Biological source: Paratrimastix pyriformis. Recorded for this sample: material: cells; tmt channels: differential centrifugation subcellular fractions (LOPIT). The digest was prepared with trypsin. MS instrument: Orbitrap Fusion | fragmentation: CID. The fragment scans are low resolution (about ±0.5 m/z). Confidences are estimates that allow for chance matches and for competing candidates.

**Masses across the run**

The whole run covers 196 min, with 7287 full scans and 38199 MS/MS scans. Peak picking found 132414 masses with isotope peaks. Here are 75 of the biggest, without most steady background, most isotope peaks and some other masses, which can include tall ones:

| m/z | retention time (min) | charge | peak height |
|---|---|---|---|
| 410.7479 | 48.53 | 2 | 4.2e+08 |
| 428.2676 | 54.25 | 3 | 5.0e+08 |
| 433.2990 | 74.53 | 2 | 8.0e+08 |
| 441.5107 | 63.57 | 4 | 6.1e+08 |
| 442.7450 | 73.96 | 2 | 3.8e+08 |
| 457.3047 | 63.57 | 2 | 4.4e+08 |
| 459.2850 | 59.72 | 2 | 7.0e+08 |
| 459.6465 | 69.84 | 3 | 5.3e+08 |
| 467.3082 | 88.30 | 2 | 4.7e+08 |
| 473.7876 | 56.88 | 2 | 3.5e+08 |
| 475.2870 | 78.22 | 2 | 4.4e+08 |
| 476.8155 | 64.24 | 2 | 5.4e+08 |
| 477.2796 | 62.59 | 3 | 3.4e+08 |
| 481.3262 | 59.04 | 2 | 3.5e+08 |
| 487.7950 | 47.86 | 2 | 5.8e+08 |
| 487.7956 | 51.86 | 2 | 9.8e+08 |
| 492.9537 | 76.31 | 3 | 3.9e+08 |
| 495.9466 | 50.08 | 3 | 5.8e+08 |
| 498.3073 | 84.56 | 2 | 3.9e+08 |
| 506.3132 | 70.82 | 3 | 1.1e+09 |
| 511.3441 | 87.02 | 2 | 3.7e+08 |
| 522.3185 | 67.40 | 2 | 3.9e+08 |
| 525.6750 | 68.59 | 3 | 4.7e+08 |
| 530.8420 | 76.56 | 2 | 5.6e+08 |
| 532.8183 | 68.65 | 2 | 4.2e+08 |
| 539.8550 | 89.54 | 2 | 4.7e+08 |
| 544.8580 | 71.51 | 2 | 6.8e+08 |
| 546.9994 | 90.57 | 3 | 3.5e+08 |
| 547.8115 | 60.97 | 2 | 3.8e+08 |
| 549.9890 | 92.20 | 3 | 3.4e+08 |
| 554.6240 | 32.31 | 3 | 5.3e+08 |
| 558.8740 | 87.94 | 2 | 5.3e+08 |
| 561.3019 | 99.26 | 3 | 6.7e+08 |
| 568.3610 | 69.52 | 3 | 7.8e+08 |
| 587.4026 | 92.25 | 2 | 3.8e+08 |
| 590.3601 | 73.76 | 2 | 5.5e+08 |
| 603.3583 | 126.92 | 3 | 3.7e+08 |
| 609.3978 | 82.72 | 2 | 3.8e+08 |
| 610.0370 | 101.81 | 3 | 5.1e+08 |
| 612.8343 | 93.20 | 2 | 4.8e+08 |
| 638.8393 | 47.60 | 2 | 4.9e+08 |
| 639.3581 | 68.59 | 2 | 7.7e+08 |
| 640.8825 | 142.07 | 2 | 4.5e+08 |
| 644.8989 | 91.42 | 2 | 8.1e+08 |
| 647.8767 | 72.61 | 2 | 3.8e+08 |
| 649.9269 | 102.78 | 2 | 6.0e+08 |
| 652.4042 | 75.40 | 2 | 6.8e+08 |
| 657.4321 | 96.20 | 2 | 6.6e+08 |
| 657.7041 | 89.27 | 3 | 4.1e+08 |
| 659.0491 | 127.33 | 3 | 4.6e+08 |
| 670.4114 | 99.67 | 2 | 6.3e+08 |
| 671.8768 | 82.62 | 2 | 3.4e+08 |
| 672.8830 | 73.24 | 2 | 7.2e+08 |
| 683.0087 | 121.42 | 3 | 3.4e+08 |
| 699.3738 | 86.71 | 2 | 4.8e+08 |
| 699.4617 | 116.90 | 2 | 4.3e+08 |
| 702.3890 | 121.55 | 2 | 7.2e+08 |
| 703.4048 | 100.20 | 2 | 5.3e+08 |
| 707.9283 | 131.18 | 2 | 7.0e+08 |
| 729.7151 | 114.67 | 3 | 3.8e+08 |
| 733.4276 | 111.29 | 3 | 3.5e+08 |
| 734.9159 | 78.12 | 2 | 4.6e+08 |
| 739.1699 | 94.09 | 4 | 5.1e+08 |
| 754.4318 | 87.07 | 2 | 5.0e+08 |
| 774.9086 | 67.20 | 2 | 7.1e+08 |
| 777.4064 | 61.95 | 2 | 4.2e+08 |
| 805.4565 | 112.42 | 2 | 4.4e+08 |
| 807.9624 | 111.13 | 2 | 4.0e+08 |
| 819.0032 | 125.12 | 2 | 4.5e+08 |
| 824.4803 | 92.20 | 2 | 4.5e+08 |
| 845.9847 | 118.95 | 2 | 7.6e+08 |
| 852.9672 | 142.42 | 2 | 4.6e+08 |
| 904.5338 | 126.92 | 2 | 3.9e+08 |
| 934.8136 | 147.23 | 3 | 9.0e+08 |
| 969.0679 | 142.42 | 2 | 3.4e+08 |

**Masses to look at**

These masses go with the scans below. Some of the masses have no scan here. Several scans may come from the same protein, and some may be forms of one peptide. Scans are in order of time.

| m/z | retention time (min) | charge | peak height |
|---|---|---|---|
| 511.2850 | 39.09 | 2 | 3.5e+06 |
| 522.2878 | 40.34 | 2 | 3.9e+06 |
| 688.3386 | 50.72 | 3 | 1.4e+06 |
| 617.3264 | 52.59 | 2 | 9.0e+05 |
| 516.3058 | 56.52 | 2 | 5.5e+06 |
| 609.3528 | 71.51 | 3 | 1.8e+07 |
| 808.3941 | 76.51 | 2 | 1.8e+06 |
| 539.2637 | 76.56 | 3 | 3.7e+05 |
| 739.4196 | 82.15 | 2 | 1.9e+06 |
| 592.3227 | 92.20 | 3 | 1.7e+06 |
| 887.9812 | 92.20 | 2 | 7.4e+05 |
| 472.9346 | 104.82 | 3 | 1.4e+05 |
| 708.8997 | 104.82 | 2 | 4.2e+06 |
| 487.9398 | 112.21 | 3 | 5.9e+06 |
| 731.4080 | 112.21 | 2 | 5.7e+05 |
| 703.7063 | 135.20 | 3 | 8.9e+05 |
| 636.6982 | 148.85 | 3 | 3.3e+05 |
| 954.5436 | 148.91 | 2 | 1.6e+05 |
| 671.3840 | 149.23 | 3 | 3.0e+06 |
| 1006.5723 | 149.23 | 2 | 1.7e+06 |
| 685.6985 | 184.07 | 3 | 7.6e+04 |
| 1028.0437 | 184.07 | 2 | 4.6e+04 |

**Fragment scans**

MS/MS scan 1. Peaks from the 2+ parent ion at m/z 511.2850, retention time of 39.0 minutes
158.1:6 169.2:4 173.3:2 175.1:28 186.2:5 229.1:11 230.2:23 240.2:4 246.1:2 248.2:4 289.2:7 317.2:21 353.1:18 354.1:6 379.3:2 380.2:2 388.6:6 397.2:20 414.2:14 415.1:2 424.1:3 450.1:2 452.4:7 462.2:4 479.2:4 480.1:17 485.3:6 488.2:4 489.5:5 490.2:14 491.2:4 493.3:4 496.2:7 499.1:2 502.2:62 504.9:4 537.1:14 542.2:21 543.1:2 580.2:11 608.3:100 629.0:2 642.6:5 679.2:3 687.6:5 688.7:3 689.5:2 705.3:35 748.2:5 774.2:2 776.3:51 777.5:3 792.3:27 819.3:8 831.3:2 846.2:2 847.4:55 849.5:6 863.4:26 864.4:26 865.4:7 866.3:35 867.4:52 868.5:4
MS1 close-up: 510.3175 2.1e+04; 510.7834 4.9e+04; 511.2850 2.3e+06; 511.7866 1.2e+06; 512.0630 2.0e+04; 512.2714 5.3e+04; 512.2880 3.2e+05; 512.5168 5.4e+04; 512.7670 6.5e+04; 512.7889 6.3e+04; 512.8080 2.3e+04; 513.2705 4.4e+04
Suggested sequence: (+229.16)-SYGAPAAR (0.99)
Source protein: Regulator of MON1-CCZ1 complex N-terminal domain-containing protein (PAPYR_3464, A0ABQ8UPP9)
Fragment ions:
158.1 6 y1-NH3
169.2 4 ?
173.3 2 ?
175.1 28 y1
186.2 5 ?
229.1 11 y2-NH3
230.2 23 ?
240.2 4 ?
246.1 2 y2
248.2 4 ?
289.2 7 a1
317.2 21 y3 or b1
353.1 18 y7 2+
354.1 6 ?
379.3 2 ?
380.2 2 ?
388.6 6 ?
397.2 20 y4-NH3
414.2 14 y4
415.1 2 y4 iso1
424.1 3 ?
450.1 2 ?
452.4 7 ?
462.2 4 b2-H2O
479.2 4 ?
480.1 17 b2
485.3 6 y5
488.2 4 ?
489.5 5 ?
490.2 14 ?
491.2 4 ?
493.3 4 ?
496.2 7 ?
499.1 2 ?
502.2 62 p-H2O 2+
504.9 4 ?
537.1 14 b3
542.2 21 y6
543.1 2 y6 iso1
580.2 11 ?
608.3 100 b4
629.0 2 ?
642.6 5 ?
679.2 3 ?
687.6 5 ?
688.7 3 ?
689.5 2 ?
705.3 35 y7
748.2 5 ?
774.2 2 ?
776.3 51 b6
777.5 3 b6 iso1
792.3 27 ?
819.3 8 ?
831.3 2 ?
846.2 2 ?
847.4 55 b7
849.5 6 ?
863.4 26 ?
864.4 26 ?
865.4 7 ?
866.3 35 ?
867.4 52 ?
868.5 4 ?

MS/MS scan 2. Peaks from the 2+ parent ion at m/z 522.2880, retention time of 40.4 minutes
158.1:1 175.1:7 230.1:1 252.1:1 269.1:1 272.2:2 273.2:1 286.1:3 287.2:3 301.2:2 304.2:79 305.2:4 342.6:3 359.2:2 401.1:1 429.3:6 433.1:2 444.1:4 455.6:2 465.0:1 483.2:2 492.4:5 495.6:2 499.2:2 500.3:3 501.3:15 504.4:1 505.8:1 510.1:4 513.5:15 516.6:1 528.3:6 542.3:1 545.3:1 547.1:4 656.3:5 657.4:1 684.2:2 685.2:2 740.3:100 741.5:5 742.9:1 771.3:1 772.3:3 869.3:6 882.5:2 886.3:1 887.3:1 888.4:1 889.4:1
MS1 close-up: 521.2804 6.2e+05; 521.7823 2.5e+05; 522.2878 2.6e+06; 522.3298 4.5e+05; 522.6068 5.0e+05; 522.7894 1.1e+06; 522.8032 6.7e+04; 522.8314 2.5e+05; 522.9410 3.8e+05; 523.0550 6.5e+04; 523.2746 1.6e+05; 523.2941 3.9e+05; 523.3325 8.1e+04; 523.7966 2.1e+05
Suggested sequence: (+229.16)-AQVPDER (0.95)
Source protein: Obg-like ATPase 1 (PAPYR_10130, A0ABQ8U9G6)
Fragment ions:
158.1 1 ?
175.1 7 y1
230.1 1 ?
252.1 1 ?
269.1 1 ?
272.2 2 ?
273.2 1 ?
286.1 3 y2-H2O
287.2 3 ?
301.2 2 ?
304.2 79 y2
305.2 4 ?
342.6 3 ?
359.2 2 ?
401.1 1 ?
429.3 6 b2
433.1 2 ?
444.1 4 ?
455.6 2 ?
465.0 1 ?
483.2 2 ?
492.4 5 ?
495.6 2 ?
499.2 2 ?
500.3 3 a3
501.3 15 ?
504.4 1 ?
505.8 1 ?
510.1 4 ?
513.5 15 p-H2O 2+
516.6 1 ?
528.3 6 b3
542.3 1 ?
545.3 1 ?
547.1 4 ?
656.3 5 ?
657.4 1 ?
684.2 2 ?
685.2 2 ?
740.3 100 b5
741.5 5 ?
742.9 1 ?
771.3 1 ?
772.3 3 ?
869.3 6 b6
882.5 2 ?
886.3 1 ?
887.3 1 ?
888.4 1 ?
889.4 1 ?

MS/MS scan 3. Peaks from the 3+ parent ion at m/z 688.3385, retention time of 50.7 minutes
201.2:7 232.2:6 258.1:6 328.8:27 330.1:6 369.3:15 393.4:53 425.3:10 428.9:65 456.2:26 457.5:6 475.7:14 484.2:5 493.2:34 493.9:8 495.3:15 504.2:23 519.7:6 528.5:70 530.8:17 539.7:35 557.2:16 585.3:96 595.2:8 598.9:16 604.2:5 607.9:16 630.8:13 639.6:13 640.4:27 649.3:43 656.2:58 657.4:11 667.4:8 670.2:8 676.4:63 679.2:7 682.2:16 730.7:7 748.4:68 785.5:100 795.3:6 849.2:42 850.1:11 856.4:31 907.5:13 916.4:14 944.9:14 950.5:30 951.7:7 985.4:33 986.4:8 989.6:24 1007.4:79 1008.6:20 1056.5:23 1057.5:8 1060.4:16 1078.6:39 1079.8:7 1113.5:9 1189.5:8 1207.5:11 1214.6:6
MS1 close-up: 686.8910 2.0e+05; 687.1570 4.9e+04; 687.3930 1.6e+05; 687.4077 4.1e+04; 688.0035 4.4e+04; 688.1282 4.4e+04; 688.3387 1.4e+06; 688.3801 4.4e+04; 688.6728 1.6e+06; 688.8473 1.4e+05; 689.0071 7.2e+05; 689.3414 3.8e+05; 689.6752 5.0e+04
Suggested sequence: (+229.16)-AAGVGAEAEAGTTYESHGR (0.99)
Source protein: Regulator of MON1-CCZ1 complex N-terminal domain-containing protein (PAPYR_3464, A0ABQ8UPP9)
Fragment ions:
201.2 7 ?
232.2 6 y2
258.1 6 ?
328.8 27 b6 2+
330.1 6 ?
369.3 15 y3
393.4 53 b7 2+
425.3 10 y7 2+
428.9 65 b8 2+ or b3
456.2 26 y4
457.5 6 ?
475.7 14 y8 2+
484.2 5 b9-H2O 2+
493.2 34 b9 2+
493.9 8 ?
495.3 15 y9-H2O 2+
504.2 23 y9 2+
519.7 6 b10-H2O 2+
528.5 70 b10 2+ or b4
530.8 17 y10-H2O 2+
539.7 35 y10 2+
557.2 16 b11 2+ or a5
585.3 96 y5 or b5
595.2 8 y11-H2O 2+
598.9 16 b12-H2O 2+
604.2 5 y11 2+
607.9 16 b12 2+
630.8 13 y12-H2O 2+
639.6 13 y12 2+
640.4 27 ?
649.3 43 b13-H2O 2+
656.2 58 b6
657.4 11 ?
667.4 8 ?
670.2 8 ?
676.4 63 ?
679.2 7 ?
682.2 16 ?
730.7 7 ?
748.4 68 y6
785.5 100 b7
795.3 6 b15-H2O 2+
849.2 42 y7
850.1 11 y7 iso1
856.4 31 b8
907.5 13 b17-H2O 2+
916.4 14 b17 2+
944.9 14 b18 2+
950.5 30 y8
951.7 7 ?
985.4 33 b9
986.4 8 b9 iso1
989.6 24 ?
1007.4 79 y9
1008.6 20 y9 iso1
1056.5 23 b10
1057.5 8 b10 iso1
1060.4 16 y10-H2O
1078.6 39 y10
1079.8 7 y10 iso1
1113.5 9 b11
1189.5 8 y11-H2O
1207.5 11 y11
1214.6 6 b12

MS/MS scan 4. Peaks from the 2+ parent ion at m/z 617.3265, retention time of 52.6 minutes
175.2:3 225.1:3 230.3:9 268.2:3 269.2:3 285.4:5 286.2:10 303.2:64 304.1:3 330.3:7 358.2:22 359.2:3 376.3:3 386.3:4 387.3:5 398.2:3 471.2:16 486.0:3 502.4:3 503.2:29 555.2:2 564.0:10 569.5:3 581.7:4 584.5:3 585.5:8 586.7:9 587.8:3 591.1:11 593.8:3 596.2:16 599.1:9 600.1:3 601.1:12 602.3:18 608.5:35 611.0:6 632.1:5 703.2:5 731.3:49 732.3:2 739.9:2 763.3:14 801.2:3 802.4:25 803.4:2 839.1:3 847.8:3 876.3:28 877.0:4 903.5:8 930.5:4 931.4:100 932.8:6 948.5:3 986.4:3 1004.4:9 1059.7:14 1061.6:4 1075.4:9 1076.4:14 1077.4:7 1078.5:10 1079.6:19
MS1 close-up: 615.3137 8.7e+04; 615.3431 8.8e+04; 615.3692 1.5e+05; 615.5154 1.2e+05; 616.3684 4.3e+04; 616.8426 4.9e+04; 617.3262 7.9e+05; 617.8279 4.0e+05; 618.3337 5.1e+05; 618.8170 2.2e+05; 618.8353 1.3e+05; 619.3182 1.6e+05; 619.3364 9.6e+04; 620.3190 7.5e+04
Suggested sequence: (+229.16)-QLMEAEQR (0.99)
Source protein: Regulator of MON1-CCZ1 complex N-terminal domain-containing protein (PAPYR_3464, A0ABQ8UPP9)
Fragment ions:
175.2 3 y1
225.1 3 ?
230.3 9 ?
268.2 3 ?
269.2 3 ?
285.4 5 ?
286.2 10 y2-NH3
303.2 64 y2
304.1 3 ?
330.3 7 a1
358.2 22 b1
359.2 3 b1 iso1
376.3 3 ?
386.3 4 ?
387.3 5 ?
398.2 3 ?
471.2 16 b2
486.0 3 ?
502.4 3 ?
503.2 29 y4
555.2 2 ?
564.0 10 ?
569.5 3 ?
581.7 4 ?
584.5 3 b3-H2O
585.5 8 ?
586.7 9 ?
587.8 3 ?
591.1 11 ?
593.8 3 ?
596.2 16 ?
599.1 9 ?
600.1 3 ?
601.1 12 ?
602.3 18 b3
608.5 35 p-H2O 2+
611.0 6 ?
632.1 5 ?
703.2 5 ?
731.3 49 b4
732.3 2 b4 iso1
739.9 2 ?
763.3 14 y6
801.2 3 ?
802.4 25 b5
803.4 2 b5 iso1
839.1 3 ?
847.8 3 ?
876.3 28 y7
877.0 4 ?
903.5 8 a6
930.5 4 ?
931.4 100 b6
932.8 6 ?
948.5 3 ?
986.4 3 ?
1004.4 9 ?
1059.7 14 b7
1061.6 4 ?
1075.4 9 ?
1076.4 14 ?
1077.4 7 ?
1078.5 10 ?
1079.6 19 ?

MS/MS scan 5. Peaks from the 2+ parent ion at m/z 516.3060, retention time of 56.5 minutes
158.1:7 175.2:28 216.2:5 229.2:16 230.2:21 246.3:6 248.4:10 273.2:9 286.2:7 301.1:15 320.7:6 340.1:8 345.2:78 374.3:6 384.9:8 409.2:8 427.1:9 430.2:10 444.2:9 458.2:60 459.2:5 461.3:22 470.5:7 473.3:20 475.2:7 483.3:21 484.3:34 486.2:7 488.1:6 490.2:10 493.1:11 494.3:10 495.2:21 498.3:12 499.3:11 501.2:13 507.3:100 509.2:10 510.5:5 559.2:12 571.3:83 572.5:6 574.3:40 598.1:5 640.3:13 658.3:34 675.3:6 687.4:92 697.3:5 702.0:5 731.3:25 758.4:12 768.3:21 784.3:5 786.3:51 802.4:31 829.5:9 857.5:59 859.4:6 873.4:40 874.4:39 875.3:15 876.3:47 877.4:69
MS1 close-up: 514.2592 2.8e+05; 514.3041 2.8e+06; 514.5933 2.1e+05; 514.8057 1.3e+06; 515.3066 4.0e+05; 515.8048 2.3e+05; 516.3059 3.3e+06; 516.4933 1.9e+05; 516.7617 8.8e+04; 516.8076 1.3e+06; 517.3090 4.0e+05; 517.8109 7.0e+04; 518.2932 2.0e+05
Suggested sequence: (+229.16)-DIISQAR (0.99)
Source protein: Regulator of MON1-CCZ1 complex N-terminal domain-containing protein (PAPYR_3464, A0ABQ8UPP9)
Fragment ions:
158.1 7 y1-NH3
175.2 28 y1
216.2 5 ?
229.2 16 y2-NH3
230.2 21 ?
246.3 6 y2
248.4 10 ?
273.2 9 ?
286.2 7 ?
301.1 15 ?
320.7 6 ?
340.1 8 ?
345.2 78 b1
374.3 6 y3
384.9 8 ?
409.2 8 ?
427.1 9 ?
430.2 10 a2
444.2 9 y4-NH3
458.2 60 b2
459.2 5 b2 iso1
461.3 22 y4
470.5 7 ?
473.3 20 ?
475.2 7 ?
483.3 21 ?
484.3 34 ?
486.2 7 ?
488.1 6 ?
490.2 10 ?
493.1 11 ?
494.3 10 ?
495.2 21 ?
498.3 12 ?
499.3 11 ?
501.2 13 ?
507.3 100 p-H2O 2+
509.2 10 ?
510.5 5 ?
559.2 12 ?
571.3 83 b3
572.5 6 b3 iso1
574.3 40 y5
598.1 5 ?
640.3 13 ?
658.3 34 b4
675.3 6 ?
687.4 92 y6
697.3 5 ?
702.0 5 ?
731.3 25 ?
758.4 12 ?
768.3 21 b5-H2O
784.3 5 ?
786.3 51 b5
802.4 31 ?
829.5 9 a6
857.5 59 b6
859.4 6 ?
873.4 40 ?
874.4 39 ?
875.3 15 ?
876.3 47 ?
877.4 69 ?

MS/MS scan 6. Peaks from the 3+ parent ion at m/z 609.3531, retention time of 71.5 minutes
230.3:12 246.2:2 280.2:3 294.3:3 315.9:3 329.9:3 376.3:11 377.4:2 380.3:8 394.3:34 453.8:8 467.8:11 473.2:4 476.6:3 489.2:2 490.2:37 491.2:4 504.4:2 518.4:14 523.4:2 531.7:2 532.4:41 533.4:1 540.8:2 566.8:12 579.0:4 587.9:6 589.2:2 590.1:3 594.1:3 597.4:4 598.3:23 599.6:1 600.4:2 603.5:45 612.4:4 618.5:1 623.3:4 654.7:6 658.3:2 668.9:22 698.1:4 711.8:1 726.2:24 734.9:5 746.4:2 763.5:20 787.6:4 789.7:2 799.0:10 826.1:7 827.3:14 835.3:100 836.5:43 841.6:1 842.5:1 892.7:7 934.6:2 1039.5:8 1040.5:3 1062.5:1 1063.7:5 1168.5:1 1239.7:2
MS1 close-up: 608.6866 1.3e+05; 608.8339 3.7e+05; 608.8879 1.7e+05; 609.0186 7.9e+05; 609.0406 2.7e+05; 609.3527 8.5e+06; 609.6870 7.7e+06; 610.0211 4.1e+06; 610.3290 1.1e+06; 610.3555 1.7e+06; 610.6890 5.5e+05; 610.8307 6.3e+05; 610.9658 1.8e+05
Suggested sequence: (+229.16)-K(+229.16)AEFEC(+57.02)INK(+229.16) (0.99)
Source protein: Obg-like ATPase 1 (PAPYR_10130, A0ABQ8U9G6)
Fragment ions:
230.3 12 ?
246.2 2 ?
280.2 3 ?
294.3 3 b1 2+
315.9 3 ?
329.9 3 b2 2+
376.3 11 y1
377.4 2 y1 iso1
380.3 8 ?
394.3 34 b3 2+
453.8 8 ?
467.8 11 b4 2+
473.2 4 ?
476.6 3 ?
489.2 2 ?
490.2 37 y2
491.2 4 y2 iso1
504.4 2 ?
518.4 14 ?
523.4 2 ?
531.7 2 ?
532.4 41 b5 2+
533.4 1 ?
540.8 2 ?
566.8 12 ?
579.0 4 ?
587.9 6 ?
589.2 2 ?
590.1 3 ?
594.1 3 ?
597.4 4 ?
598.3 23 ?
599.6 1 ?
600.4 2 ?
603.5 45 y3
612.4 4 b6 2+
618.5 1 ?
623.3 4 ?
654.7 6 ?
658.3 2 ?
668.9 22 b7 2+
698.1 4 ?
711.8 1 ?
726.2 24 b8 2+
734.9 5 ?
746.4 2 y4-NH3
763.5 20 y4
787.6 4 b3
789.7 2 ?
799.0 10 ?
826.1 7 ?
827.3 14 ?
835.3 100 ?
836.5 43 ?
841.6 1 ?
842.5 1 ?
892.7 7 y5
934.6 2 b4
1039.5 8 y6
1040.5 3 y6 iso1
1062.5 1 ?
1063.7 5 b5
1168.5 1 ?
1239.7 2 y8

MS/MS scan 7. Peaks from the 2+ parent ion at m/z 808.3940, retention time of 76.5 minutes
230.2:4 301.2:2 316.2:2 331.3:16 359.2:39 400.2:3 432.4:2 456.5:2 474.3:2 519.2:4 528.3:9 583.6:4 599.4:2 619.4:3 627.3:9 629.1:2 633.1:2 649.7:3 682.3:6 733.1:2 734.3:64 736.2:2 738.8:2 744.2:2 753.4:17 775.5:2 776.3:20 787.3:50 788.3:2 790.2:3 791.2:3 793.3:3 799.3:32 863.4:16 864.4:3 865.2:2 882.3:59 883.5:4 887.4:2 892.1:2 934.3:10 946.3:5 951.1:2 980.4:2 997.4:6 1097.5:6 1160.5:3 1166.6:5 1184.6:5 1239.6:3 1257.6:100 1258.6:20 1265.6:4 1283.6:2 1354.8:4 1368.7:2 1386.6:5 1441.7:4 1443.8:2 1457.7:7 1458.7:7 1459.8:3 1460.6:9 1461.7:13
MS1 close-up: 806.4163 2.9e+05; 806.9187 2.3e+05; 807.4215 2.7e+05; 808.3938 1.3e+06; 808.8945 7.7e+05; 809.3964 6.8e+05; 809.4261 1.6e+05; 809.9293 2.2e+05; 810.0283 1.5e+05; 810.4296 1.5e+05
Suggested sequence: (+229.16)-EPYDEAYSVASR (0.99)
Source protein: Regulator of MON1-CCZ1 complex N-terminal domain-containing protein (PAPYR_3464, A0ABQ8UPP9)
Fragment ions:
230.2 4 ?
301.2 2 ?
316.2 2 y3-NH3
331.3 16 a1
359.2 39 b1
400.2 3 ?
432.4 2 ?
456.5 2 ?
474.3 2 ?
519.2 4 y5
528.3 9 ?
583.6 4 ?
599.4 2 ?
619.4 3 b3
627.3 9 ?
629.1 2 ?
633.1 2 ?
649.7 3 ?
682.3 6 y6
733.1 2 ?
734.3 64 b4
736.2 2 ?
738.8 2 ?
744.2 2 ?
753.4 17 y7
775.5 2 ?
776.3 20 ?
787.3 50 ?
788.3 2 ?
790.2 3 ?
791.2 3 ?
793.3 3 ?
799.3 32 p-H2O 2+
863.4 16 b5
864.4 3 ?
865.2 2 ?
882.3 59 y8
883.5 4 ?
887.4 2 ?
892.1 2 ?
934.3 10 b6
946.3 5 ?
951.1 2 ?
980.4 2 y9-NH3
997.4 6 y9
1097.5 6 b7
1160.5 3 y10
1166.6 5 b8-H2O
1184.6 5 b8
1239.6 3 y11-H2O
1257.6 100 y11
1258.6 20 y11 iso1
1265.6 4 b9-H2O
1283.6 2 b9
1354.8 4 ?
1368.7 2 ?
1386.6 5 ?
1441.7 4 b11
1443.8 2 ?
1457.7 7 ?
1458.7 7 ?
1459.8 3 ?
1460.6 9 ?
1461.7 13 ?

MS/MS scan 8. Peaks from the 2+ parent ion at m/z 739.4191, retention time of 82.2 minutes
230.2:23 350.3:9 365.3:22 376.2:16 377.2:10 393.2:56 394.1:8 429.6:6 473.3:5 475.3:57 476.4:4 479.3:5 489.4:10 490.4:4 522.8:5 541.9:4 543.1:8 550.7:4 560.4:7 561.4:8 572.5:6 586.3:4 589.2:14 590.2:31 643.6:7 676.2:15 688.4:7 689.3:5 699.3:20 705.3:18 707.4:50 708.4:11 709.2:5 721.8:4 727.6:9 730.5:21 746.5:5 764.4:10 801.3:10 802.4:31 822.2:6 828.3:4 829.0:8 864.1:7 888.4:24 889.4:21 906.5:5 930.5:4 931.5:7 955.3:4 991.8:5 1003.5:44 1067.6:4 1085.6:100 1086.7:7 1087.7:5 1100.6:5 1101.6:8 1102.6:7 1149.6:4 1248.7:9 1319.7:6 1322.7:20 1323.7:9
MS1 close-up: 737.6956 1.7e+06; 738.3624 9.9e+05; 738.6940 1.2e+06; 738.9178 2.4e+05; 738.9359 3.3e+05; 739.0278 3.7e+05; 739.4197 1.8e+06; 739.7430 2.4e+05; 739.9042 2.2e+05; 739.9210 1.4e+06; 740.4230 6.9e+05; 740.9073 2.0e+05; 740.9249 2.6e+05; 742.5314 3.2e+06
Suggested sequence: (+229.16)-YPVSPDDVK(+229.16) (0.99)
Source protein: Proteasome activator Blm10 middle HEAT repeats region domain-containing protein (PAPYR_5484, A0ABQ8UKH7)
Fragment ions:
230.2 23 ?
350.3 9 ?
365.3 22 a1
376.2 16 y1
377.2 10 ?
393.2 56 b1
394.1 8 b1 iso1
429.6 6 ?
473.3 5 ?
475.3 57 y2
476.4 4 y2 iso1
479.3 5 ?
489.4 10 ?
490.4 4 ?
522.8 5 ?
541.9 4 ?
543.1 8 ?
550.7 4 ?
560.4 7 ?
561.4 8 a3
572.5 6 ?
586.3 4 ?
589.2 14 b3
590.2 31 y3
643.6 7 ?
676.2 15 b4
688.4 7 y4-NH3
689.3 5 ?
699.3 20 ?
705.3 18 y4
707.4 50 ?
708.4 11 ?
709.2 5 ?
721.8 4 ?
727.6 9 ?
730.5 21 p-H2O 2+
746.5 5 ?
764.4 10 ?
801.3 10 ?
802.4 31 y5
822.2 6 ?
828.3 4 ?
829.0 8 ?
864.1 7 ?
888.4 24 b6
889.4 21 ?
906.5 5 ?
930.5 4 ?
931.5 7 ?
955.3 4 ?
991.8 5 ?
1003.5 44 b7
1067.6 4 y8-H2O
1085.6 100 y8
1086.7 7 y8 iso1
1087.7 5 ?
1100.6 5 ?
1101.6 8 ?
1102.6 7 ?
1149.6 4 ?
1248.7 9 ?
1319.7 6 ?
1322.7 20 ?
1323.7 9 ?

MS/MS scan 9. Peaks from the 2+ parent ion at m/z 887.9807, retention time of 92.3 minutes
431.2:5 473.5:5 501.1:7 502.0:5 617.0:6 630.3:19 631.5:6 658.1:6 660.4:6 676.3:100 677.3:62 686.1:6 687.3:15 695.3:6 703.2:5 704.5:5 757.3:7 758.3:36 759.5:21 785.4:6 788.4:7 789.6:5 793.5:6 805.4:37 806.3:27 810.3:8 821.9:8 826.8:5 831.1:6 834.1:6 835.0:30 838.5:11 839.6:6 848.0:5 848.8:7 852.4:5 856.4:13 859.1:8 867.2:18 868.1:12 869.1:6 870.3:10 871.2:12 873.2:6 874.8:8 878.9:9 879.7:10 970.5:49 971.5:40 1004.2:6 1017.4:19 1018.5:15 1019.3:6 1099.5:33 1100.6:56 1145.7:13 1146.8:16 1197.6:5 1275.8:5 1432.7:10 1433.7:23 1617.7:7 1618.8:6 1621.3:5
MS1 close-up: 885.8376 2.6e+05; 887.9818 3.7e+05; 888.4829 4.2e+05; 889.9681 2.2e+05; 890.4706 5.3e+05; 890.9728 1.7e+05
Suggested sequence: (+229.16)-LSAEGAPDEPPPLPR (0.99)
Source protein: Regulator of MON1-CCZ1 complex N-terminal domain-containing protein (PAPYR_3464, A0ABQ8UPP9)
Fragment ions:
431.2 5 ?
473.5 5 ?
501.1 7 ?
502.0 5 ?
617.0 6 ?
630.3 19 b4
631.5 6 b4 iso1
658.1 6 ?
660.4 6 ?
676.3 100 y6
677.3 62 ?
686.1 6 ?
687.3 15 b5
695.3 6 ?
703.2 5 ?
704.5 5 ?
757.3 7 ?
758.3 36 b6
759.5 21 b6 iso1
785.4 6 ?
788.4 7 y7-NH3
789.6 5 ?
793.5 6 ?
805.4 37 y7
806.3 27 ?
810.3 8 ?
821.9 8 ?
826.8 5 ?
831.1 6 ?
834.1 6 ?
835.0 30 ?
838.5 11 ?
839.6 6 ?
848.0 5 ?
848.8 7 ?
852.4 5 ?
856.4 13 ?
859.1 8 ?
867.2 18 ?
868.1 12 ?
869.1 6 ?
870.3 10 ?
871.2 12 ?
873.2 6 ?
874.8 8 ?
878.9 9 p-H2O 2+
879.7 10 ?
970.5 49 b8
971.5 40 ?
1004.2 6 ?
1017.4 19 y9
1018.5 15 ?
1019.3 6 ?
1099.5 33 b9
1100.6 56 ?
1145.7 13 y11
1146.8 16 ?
1197.6 5 ?
1275.8 5 ?
1432.7 10 y14
1433.7 23 ?
1617.7 7 ?
1618.8 6 ?
1621.3 5 ?

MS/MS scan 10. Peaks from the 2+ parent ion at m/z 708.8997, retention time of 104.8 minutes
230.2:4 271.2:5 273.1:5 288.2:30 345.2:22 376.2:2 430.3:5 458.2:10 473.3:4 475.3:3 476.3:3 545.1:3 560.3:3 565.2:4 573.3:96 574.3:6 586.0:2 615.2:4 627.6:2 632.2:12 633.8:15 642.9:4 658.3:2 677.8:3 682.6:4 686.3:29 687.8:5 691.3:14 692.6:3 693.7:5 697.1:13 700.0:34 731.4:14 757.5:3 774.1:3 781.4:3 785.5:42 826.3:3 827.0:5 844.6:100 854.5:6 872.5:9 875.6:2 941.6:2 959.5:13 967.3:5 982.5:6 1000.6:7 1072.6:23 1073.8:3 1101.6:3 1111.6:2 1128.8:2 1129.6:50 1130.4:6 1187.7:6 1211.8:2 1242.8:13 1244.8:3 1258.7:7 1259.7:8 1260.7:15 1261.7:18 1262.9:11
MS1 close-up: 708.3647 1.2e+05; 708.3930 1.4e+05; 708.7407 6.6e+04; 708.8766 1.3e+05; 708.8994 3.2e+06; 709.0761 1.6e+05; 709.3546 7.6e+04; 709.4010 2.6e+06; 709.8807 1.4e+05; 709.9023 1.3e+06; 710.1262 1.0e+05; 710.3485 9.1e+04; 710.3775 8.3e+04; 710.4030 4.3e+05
Suggested sequence: (+229.16)-DLDIVSQELR (0.99)
Source protein: Obg-like ATPase 1 (PAPYR_10130, A0ABQ8U9G6)
Fragment ions:
230.2 4 ?
271.2 5 y2-NH3
273.1 5 ?
288.2 30 y2
345.2 22 b1
376.2 2 ?
430.3 5 a2
458.2 10 b2
473.3 4 ?
475.3 3 ?
476.3 3 ?
545.1 3 ?
560.3 3 ?
565.2 4 ?
573.3 96 b3
574.3 6 b3 iso1
586.0 2 ?
615.2 4 y5-NH3
627.6 2 ?
632.2 12 y5
633.8 15 ?
642.9 4 ?
658.3 2 a4
677.8 3 ?
682.6 4 ?
686.3 29 b4
687.8 5 ?
691.3 14 ?
692.6 3 ?
693.7 5 ?
697.1 13 ?
700.0 34 p-H2O 2+
731.4 14 y6
757.5 3 a5
774.1 3 ?
781.4 3 ?
785.5 42 b5
826.3 3 ?
827.0 5 ?
844.6 100 y7
854.5 6 b6-H2O
872.5 9 b6
875.6 2 ?
941.6 2 y8-H2O
959.5 13 y8
967.3 5 ?
982.5 6 b7-H2O
1000.6 7 b7
1072.6 23 y9
1073.8 3 y9 iso1
1101.6 3 ?
1111.6 2 b8-H2O
1128.8 2 ?
1129.6 50 b8
1130.4 6 ?
1187.7 6 ?
1211.8 2 ?
1242.8 13 b9
1244.8 3 ?
1258.7 7 ?
1259.7 8 ?
1260.7 15 ?
1261.7 18 ?
1262.9 11 ?

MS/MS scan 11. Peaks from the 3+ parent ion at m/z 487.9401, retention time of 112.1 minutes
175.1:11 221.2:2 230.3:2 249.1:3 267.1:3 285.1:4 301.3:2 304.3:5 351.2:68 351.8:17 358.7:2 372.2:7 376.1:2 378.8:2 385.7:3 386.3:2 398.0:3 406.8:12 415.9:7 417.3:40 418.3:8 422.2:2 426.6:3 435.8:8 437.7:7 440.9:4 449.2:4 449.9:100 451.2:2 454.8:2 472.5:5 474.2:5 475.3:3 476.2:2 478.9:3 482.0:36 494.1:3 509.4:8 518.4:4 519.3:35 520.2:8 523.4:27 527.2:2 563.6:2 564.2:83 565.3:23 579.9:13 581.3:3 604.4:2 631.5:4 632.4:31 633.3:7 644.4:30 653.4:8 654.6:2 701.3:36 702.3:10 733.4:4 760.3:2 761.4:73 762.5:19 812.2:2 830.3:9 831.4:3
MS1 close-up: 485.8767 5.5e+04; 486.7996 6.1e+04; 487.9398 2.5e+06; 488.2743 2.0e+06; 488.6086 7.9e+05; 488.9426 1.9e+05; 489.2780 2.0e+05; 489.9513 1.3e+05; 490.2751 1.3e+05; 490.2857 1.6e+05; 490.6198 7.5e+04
Suggested sequence: (+229.16)-AAFLEHFLER (0.99)
Source protein: Regulator of MON1-CCZ1 complex N-terminal domain-containing protein (PAPYR_3464, A0ABQ8UPP9)
Fragment ions:
175.1 11 y1
221.2 2 ?
230.3 2 ?
249.1 3 ?
267.1 3 ?
285.1 4 ?
301.3 2 ?
304.3 5 ?
351.2 68 y5 2+
351.8 17 ?
358.7 2 ?
372.2 7 b2
376.1 2 ?
378.8 2 ?
385.7 3 ?
386.3 2 ?
398.0 3 ?
406.8 12 y6-H2O 2+
415.9 7 ?
417.3 40 y3
418.3 8 y3 iso1
422.2 2 ?
426.6 3 ?
435.8 8 ?
437.7 7 ?
440.9 4 ?
449.2 4 ?
449.9 100 b6 2+
451.2 2 ?
454.8 2 ?
472.5 5 ?
474.2 5 ?
475.3 3 ?
476.2 2 ?
478.9 3 ?
482.0 36 p-H2O 3+
494.1 3 ?
509.4 8 ?
518.4 4 ?
519.3 35 b3
520.2 8 b3 iso1
523.4 27 b7 2+
527.2 2 ?
563.6 2 ?
564.2 83 y4
565.3 23 y4 iso1
579.9 13 b8 2+
581.3 3 y9 2+
604.4 2 ?
631.5 4 ?
632.4 31 b4
633.3 7 b4 iso1
644.4 30 b9 2+
653.4 8 ?
654.6 2 ?
701.3 36 y5
702.3 10 y5 iso1
733.4 4 ?
760.3 2 ?
761.4 73 b5
762.5 19 b5 iso1
812.2 2 ?
830.3 9 y6
831.4 3 y6 iso1

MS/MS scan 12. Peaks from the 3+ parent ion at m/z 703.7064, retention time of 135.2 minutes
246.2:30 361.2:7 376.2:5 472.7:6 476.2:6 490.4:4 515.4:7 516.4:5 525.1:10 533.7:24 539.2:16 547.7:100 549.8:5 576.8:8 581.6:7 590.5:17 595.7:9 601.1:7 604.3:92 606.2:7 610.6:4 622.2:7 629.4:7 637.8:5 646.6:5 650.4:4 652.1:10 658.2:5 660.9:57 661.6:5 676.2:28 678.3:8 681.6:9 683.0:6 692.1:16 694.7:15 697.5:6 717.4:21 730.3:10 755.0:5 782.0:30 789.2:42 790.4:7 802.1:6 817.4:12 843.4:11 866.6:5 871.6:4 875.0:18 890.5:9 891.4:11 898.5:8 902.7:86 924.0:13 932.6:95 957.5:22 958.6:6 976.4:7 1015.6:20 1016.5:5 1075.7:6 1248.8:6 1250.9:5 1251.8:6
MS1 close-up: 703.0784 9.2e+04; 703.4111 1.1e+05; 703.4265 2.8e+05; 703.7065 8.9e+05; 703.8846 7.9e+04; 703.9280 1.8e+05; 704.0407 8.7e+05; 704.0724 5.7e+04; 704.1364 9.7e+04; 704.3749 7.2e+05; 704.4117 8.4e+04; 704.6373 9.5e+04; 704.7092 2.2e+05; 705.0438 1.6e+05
Suggested sequence: (+229.16)-LEEELNHLLLEADDAR (0.99)
Source protein: Regulator of MON1-CCZ1 complex N-terminal domain-containing protein (PAPYR_3464, A0ABQ8UPP9)
Fragment ions:
246.2 30 y2
361.2 7 y3
376.2 5 ?
472.7 6 ?
476.2 6 y4
490.4 4 ?
515.4 7 ?
516.4 5 ?
525.1 10 ?
533.7 24 ?
539.2 16 ?
547.7 100 b7 2+
549.8 5 ?
576.8 8 y10 2+
581.6 7 ?
590.5 17 ?
595.7 9 b8-H2O 2+ or b8-NH3 2+
601.1 7 b3
604.3 92 b8 2+
606.2 7 ?
610.6 4 ?
622.2 7 ?
629.4 7 ?
637.8 5 ?
646.6 5 ?
650.4 4 ?
652.1 10 b9-H2O 2+
658.2 5 y6-H2O
660.9 57 b9 2+
661.6 5 ?
676.2 28 y6
678.3 8 ?
681.6 9 y12-H2O 2+
683.0 6 ?
692.1 16 ?
694.7 15 ?
697.5 6 ?
717.4 21 b10 2+
730.3 10 b4
755.0 5 y13 2+
782.0 30 b11 2+
789.2 42 y7
790.4 7 y7 iso1
802.1 6 ?
817.4 12 b12 2+
843.4 11 b5
866.6 5 ?
871.6 4 ?
875.0 18 b13 2+ or y15-H2O 2+
890.5 9 ?
891.4 11 ?
898.5 8 ?
902.7 86 y8
924.0 13 ?
932.6 95 b14 2+
957.5 22 b6
958.6 6 b6 iso1
976.4 7 ?
1015.6 20 y9
1016.5 5 y9 iso1
1075.7 6 ?
1248.8 6 ?
1250.9 5 ?
1251.8 6 ?

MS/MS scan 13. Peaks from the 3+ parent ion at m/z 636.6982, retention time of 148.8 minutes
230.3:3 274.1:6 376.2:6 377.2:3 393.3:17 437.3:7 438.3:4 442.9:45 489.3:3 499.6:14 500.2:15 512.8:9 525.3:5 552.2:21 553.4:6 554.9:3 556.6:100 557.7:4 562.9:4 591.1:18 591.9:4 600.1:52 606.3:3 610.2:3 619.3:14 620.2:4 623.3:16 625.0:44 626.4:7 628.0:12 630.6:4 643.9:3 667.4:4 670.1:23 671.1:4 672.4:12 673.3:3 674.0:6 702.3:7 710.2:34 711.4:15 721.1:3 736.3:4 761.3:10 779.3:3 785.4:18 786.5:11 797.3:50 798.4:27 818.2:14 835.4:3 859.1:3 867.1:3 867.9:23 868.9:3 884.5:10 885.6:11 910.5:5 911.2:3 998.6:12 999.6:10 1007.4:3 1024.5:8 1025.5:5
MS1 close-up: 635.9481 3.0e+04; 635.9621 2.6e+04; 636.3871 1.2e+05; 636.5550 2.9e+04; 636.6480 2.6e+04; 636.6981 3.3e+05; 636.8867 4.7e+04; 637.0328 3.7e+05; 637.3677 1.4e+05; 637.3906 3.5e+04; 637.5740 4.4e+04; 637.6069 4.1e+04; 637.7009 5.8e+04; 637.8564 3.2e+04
Suggested sequence: (+229.16)-PVVFLVNLSSADYVR (0.99)
Source protein: Obg-like ATPase 1 (PAPYR_10130, A0ABQ8U9G6)
Fragment ions:
230.3 3 ?
274.1 6 y2
376.2 6 ?
377.2 3 ?
393.3 17 b5 2+
437.3 7 y3
438.3 4 ?
442.9 45 b6 2+
489.3 3 ?
499.6 14 ?
500.2 15 b7 2+
512.8 9 y9 2+
525.3 5 b3
552.2 21 y4
553.4 6 y4 iso1
554.9 3 ?
556.6 100 b8 2+
557.7 4 ?
562.9 4 ?
591.1 18 b9-H2O 2+
591.9 4 ?
600.1 52 b9 2+
606.3 3 y5-NH3
610.2 3 ?
619.3 14 y11 2+
620.2 4 ?
623.3 16 y5
625.0 44 ?
626.4 7 ?
628.0 12 ?
630.6 4 ?
643.9 3 ?
667.4 4 ?
670.1 23 b11-H2O 2+
671.1 4 ?
672.4 12 b4
673.3 3 b4 iso1
674.0 6 ?
702.3 7 ?
710.2 34 y6
711.4 15 y6 iso1
721.1 3 ?
736.3 4 ?
761.3 10 ?
779.3 3 ?
785.4 18 b5
786.5 11 b5 iso1
797.3 50 y7
798.4 27 y7 iso1
818.2 14 b13 2+
835.4 3 ?
859.1 3 ?
867.1 3 ?
867.9 23 b14 2+
868.9 3 ?
884.5 10 b6
885.6 11 ?
910.5 5 y8
911.2 3 ?
998.6 12 b7
999.6 10 ?
1007.4 3 y9-NH3
1024.5 8 y9
1025.5 5 y9 iso1

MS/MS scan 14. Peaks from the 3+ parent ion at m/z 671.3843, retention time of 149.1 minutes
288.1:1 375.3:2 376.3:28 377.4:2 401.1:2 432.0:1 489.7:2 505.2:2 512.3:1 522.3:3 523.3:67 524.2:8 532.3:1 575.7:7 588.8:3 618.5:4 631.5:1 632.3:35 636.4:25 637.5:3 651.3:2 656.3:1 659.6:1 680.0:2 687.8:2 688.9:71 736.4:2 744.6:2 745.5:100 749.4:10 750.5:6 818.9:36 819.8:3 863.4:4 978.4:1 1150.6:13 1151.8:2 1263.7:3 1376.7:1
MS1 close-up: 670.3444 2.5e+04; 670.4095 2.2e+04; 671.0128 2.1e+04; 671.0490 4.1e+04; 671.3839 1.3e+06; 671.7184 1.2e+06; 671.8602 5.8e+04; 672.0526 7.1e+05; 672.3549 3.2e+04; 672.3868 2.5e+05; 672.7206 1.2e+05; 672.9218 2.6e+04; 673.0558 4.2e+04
Suggested sequence: (+229.16)-EYEVLDGDILLFK(+229.16) (0.99)
Source protein: Obg-like ATPase 1 (PAPYR_10130, A0ABQ8U9G6)
Fragment ions:
288.1 1 ?
375.3 2 ?
376.3 28 y1
377.4 2 y1 iso1
401.1 2 ?
432.0 1 ?
489.7 2 ?
505.2 2 ?
512.3 1 ?
522.3 3 b2
523.3 67 y2
524.2 8 y2 iso1
532.3 1 ?
575.7 7 ?
588.8 3 ?
618.5 4 y3-H2O
631.5 1 ?
632.3 35 b9 2+ or y9 2+
636.4 25 y3
637.5 3 y3 iso1
651.3 2 b3
656.3 1 ?
659.6 1 ?
680.0 2 ?
687.8 2 ?
688.9 71 b10 2+
736.4 2 ?
744.6 2 ?
745.5 100 b11 2+
749.4 10 y4
750.5 6 ?
818.9 36 b12 2+
819.8 3 ?
863.4 4 b5
978.4 1 ?
1150.6 13 b8
1151.8 2 b8 iso1
1263.7 3 b9
1376.7 1 b10

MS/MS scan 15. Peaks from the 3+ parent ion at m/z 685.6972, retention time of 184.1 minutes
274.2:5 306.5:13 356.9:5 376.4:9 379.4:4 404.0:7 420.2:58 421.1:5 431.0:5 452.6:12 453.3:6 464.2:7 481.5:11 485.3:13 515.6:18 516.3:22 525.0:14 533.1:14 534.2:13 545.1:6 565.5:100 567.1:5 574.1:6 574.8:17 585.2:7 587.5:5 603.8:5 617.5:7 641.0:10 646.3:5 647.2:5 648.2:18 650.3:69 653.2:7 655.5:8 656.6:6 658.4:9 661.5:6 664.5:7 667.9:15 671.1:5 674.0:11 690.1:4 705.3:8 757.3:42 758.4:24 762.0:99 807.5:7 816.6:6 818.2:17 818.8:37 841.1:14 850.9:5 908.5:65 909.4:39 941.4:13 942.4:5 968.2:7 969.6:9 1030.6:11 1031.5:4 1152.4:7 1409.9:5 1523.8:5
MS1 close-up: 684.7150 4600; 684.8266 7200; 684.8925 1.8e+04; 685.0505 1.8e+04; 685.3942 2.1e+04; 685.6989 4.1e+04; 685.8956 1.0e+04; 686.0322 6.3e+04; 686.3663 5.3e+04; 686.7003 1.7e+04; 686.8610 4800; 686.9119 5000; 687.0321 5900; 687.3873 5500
Suggested sequence: (+229.16)-EDLAVFGSVFDILNMR (0.99)
Source protein: Regulator of MON1-CCZ1 complex N-terminal domain-containing protein (PAPYR_3464, A0ABQ8UPP9)
Fragment ions:
274.2 5 ?
306.5 13 ?
356.9 5 ?
376.4 9 ?
379.4 4 ?
404.0 7 ?
420.2 58 y3
421.1 5 y3 iso1
431.0 5 ?
452.6 12 ?
453.3 6 ?
464.2 7 ?
481.5 11 b7 2+
485.3 13 ?
515.6 18 ?
516.3 22 ?
525.0 14 b8 2+
533.1 14 y4
534.2 13 ?
545.1 6 ?
565.5 100 b9-H2O 2+
567.1 5 ?
574.1 6 ?
574.8 17 ?
585.2 7 ?
587.5 5 ?
603.8 5 ?
617.5 7 ?
641.0 10 y11-H2O 2+
646.3 5 y5
647.2 5 ?
648.2 18 b10 2+
650.3 69 y11 2+
653.2 7 ?
655.5 8 ?
656.6 6 ?
658.4 9 b4
661.5 6 ?
664.5 7 ?
667.9 15 ?
671.1 5 ?
674.0 11 ?
690.1 4 ?
705.3 8 b11 2+
757.3 42 b5
758.4 24 b5 iso1
762.0 99 b12 2+
807.5 7 ?
816.6 6 ?
818.2 17 ?
818.8 37 b13 2+
841.1 14 ?
850.9 5 ?
908.5 65 y7
909.4 39 y7 iso1
941.4 13 b15 2+
942.4 5 ?
968.2 7 ?
969.6 9 ?
1030.6 11 b8-H2O
1031.5 4 b8-H2O iso1
1152.4 7 ?
1409.9 5 b11
1523.8 5 ?

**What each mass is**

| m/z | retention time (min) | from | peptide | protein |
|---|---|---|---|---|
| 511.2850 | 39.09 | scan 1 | (+229.16)-SYGAPAAR | Regulator of MON1-CCZ1 complex N-terminal domain-containing protein (A0ABQ8UPP9) |
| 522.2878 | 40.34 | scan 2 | (+229.16)-AQVPDER | Obg-like ATPase 1 (A0ABQ8U9G6) |
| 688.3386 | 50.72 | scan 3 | (+229.16)-AAGVGAEAEAGTTYESHGR | Regulator of MON1-CCZ1 complex N-terminal domain-containing protein (A0ABQ8UPP9) |
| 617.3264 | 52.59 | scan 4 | (+229.16)-QLMEAEQR | Regulator of MON1-CCZ1 complex N-terminal domain-containing protein (A0ABQ8UPP9) |
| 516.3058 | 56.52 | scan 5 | (+229.16)-DIISQAR | Regulator of MON1-CCZ1 complex N-terminal domain-containing protein (A0ABQ8UPP9) |
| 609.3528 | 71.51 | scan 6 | (+229.16)-K(+229.16)AEFEC(+57.02)INK(+229.16) | Obg-like ATPase 1 (A0ABQ8U9G6) |
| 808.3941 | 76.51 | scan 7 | (+229.16)-EPYDEAYSVASR | Regulator of MON1-CCZ1 complex N-terminal domain-containing protein (A0ABQ8UPP9) |
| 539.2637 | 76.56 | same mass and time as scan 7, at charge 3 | (+229.16)-EPYDEAYSVASR | Regulator of MON1-CCZ1 complex N-terminal domain-containing protein (A0ABQ8UPP9) |
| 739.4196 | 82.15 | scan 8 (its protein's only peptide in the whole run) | (+229.16)-YPVSPDDVK(+229.16) | Proteasome activator Blm10 middle HEAT repeats region domain-containing protein (A0ABQ8UKH7) (rests on one peptide) |
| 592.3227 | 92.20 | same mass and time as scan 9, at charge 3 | (+229.16)-LSAEGAPDEPPPLPR | Regulator of MON1-CCZ1 complex N-terminal domain-containing protein (A0ABQ8UPP9) |
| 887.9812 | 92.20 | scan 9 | (+229.16)-LSAEGAPDEPPPLPR | Regulator of MON1-CCZ1 complex N-terminal domain-containing protein (A0ABQ8UPP9) |
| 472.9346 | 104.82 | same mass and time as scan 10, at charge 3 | (+229.16)-DLDIVSQELR | Obg-like ATPase 1 (A0ABQ8U9G6) |
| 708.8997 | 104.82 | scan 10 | (+229.16)-DLDIVSQELR | Obg-like ATPase 1 (A0ABQ8U9G6) |
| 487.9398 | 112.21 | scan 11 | (+229.16)-AAFLEHFLER | Regulator of MON1-CCZ1 complex N-terminal domain-containing protein (A0ABQ8UPP9) |
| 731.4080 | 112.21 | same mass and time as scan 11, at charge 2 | (+229.16)-AAFLEHFLER | Regulator of MON1-CCZ1 complex N-terminal domain-containing protein (A0ABQ8UPP9) |
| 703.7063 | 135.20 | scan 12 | (+229.16)-LEEELNHLLLEADDAR | Regulator of MON1-CCZ1 complex N-terminal domain-containing protein (A0ABQ8UPP9) |
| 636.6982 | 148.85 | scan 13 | (+229.16)-PVVFLVNLSSADYVR | Obg-like ATPase 1 (A0ABQ8U9G6) |
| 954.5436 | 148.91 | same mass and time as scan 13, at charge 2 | (+229.16)-PVVFLVNLSSADYVR | Obg-like ATPase 1 (A0ABQ8U9G6) |
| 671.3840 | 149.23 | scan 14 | (+229.16)-EYEVLDGDILLFK(+229.16) | Obg-like ATPase 1 (A0ABQ8U9G6) |
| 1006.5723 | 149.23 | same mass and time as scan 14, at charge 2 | (+229.16)-EYEVLDGDILLFK(+229.16) | Obg-like ATPase 1 (A0ABQ8U9G6) |
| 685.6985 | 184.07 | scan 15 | (+229.16)-EDLAVFGSVFDILNMR | Regulator of MON1-CCZ1 complex N-terminal domain-containing protein (A0ABQ8UPP9) |
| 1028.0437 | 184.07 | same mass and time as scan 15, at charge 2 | (+229.16)-EDLAVFGSVFDILNMR | Regulator of MON1-CCZ1 complex N-terminal domain-containing protein (A0ABQ8UPP9) |

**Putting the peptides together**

- Scans 1, 3, 4, 5, 7, 9, 11, 12 and 15: 9 peptides of Regulator of MON1-CCZ1 complex N-terminal domain-containing protein (PAPYR_3464, A0ABQ8UPP9). These scans cover residues 208-215, 524-542, 762-776, 821-832, 913-928, 941-948, 1003-1009, 1065-1074 and 4107-4122 of its 4200 residues.
- Scans 2, 6, 10, 13 and 14: 5 peptides of Obg-like ATPase 1 (PAPYR_10130, A0ABQ8U9G6). These scans cover residues 82-88, 162-171, 198-206, 240-254 and 391-403 of its 413 residues.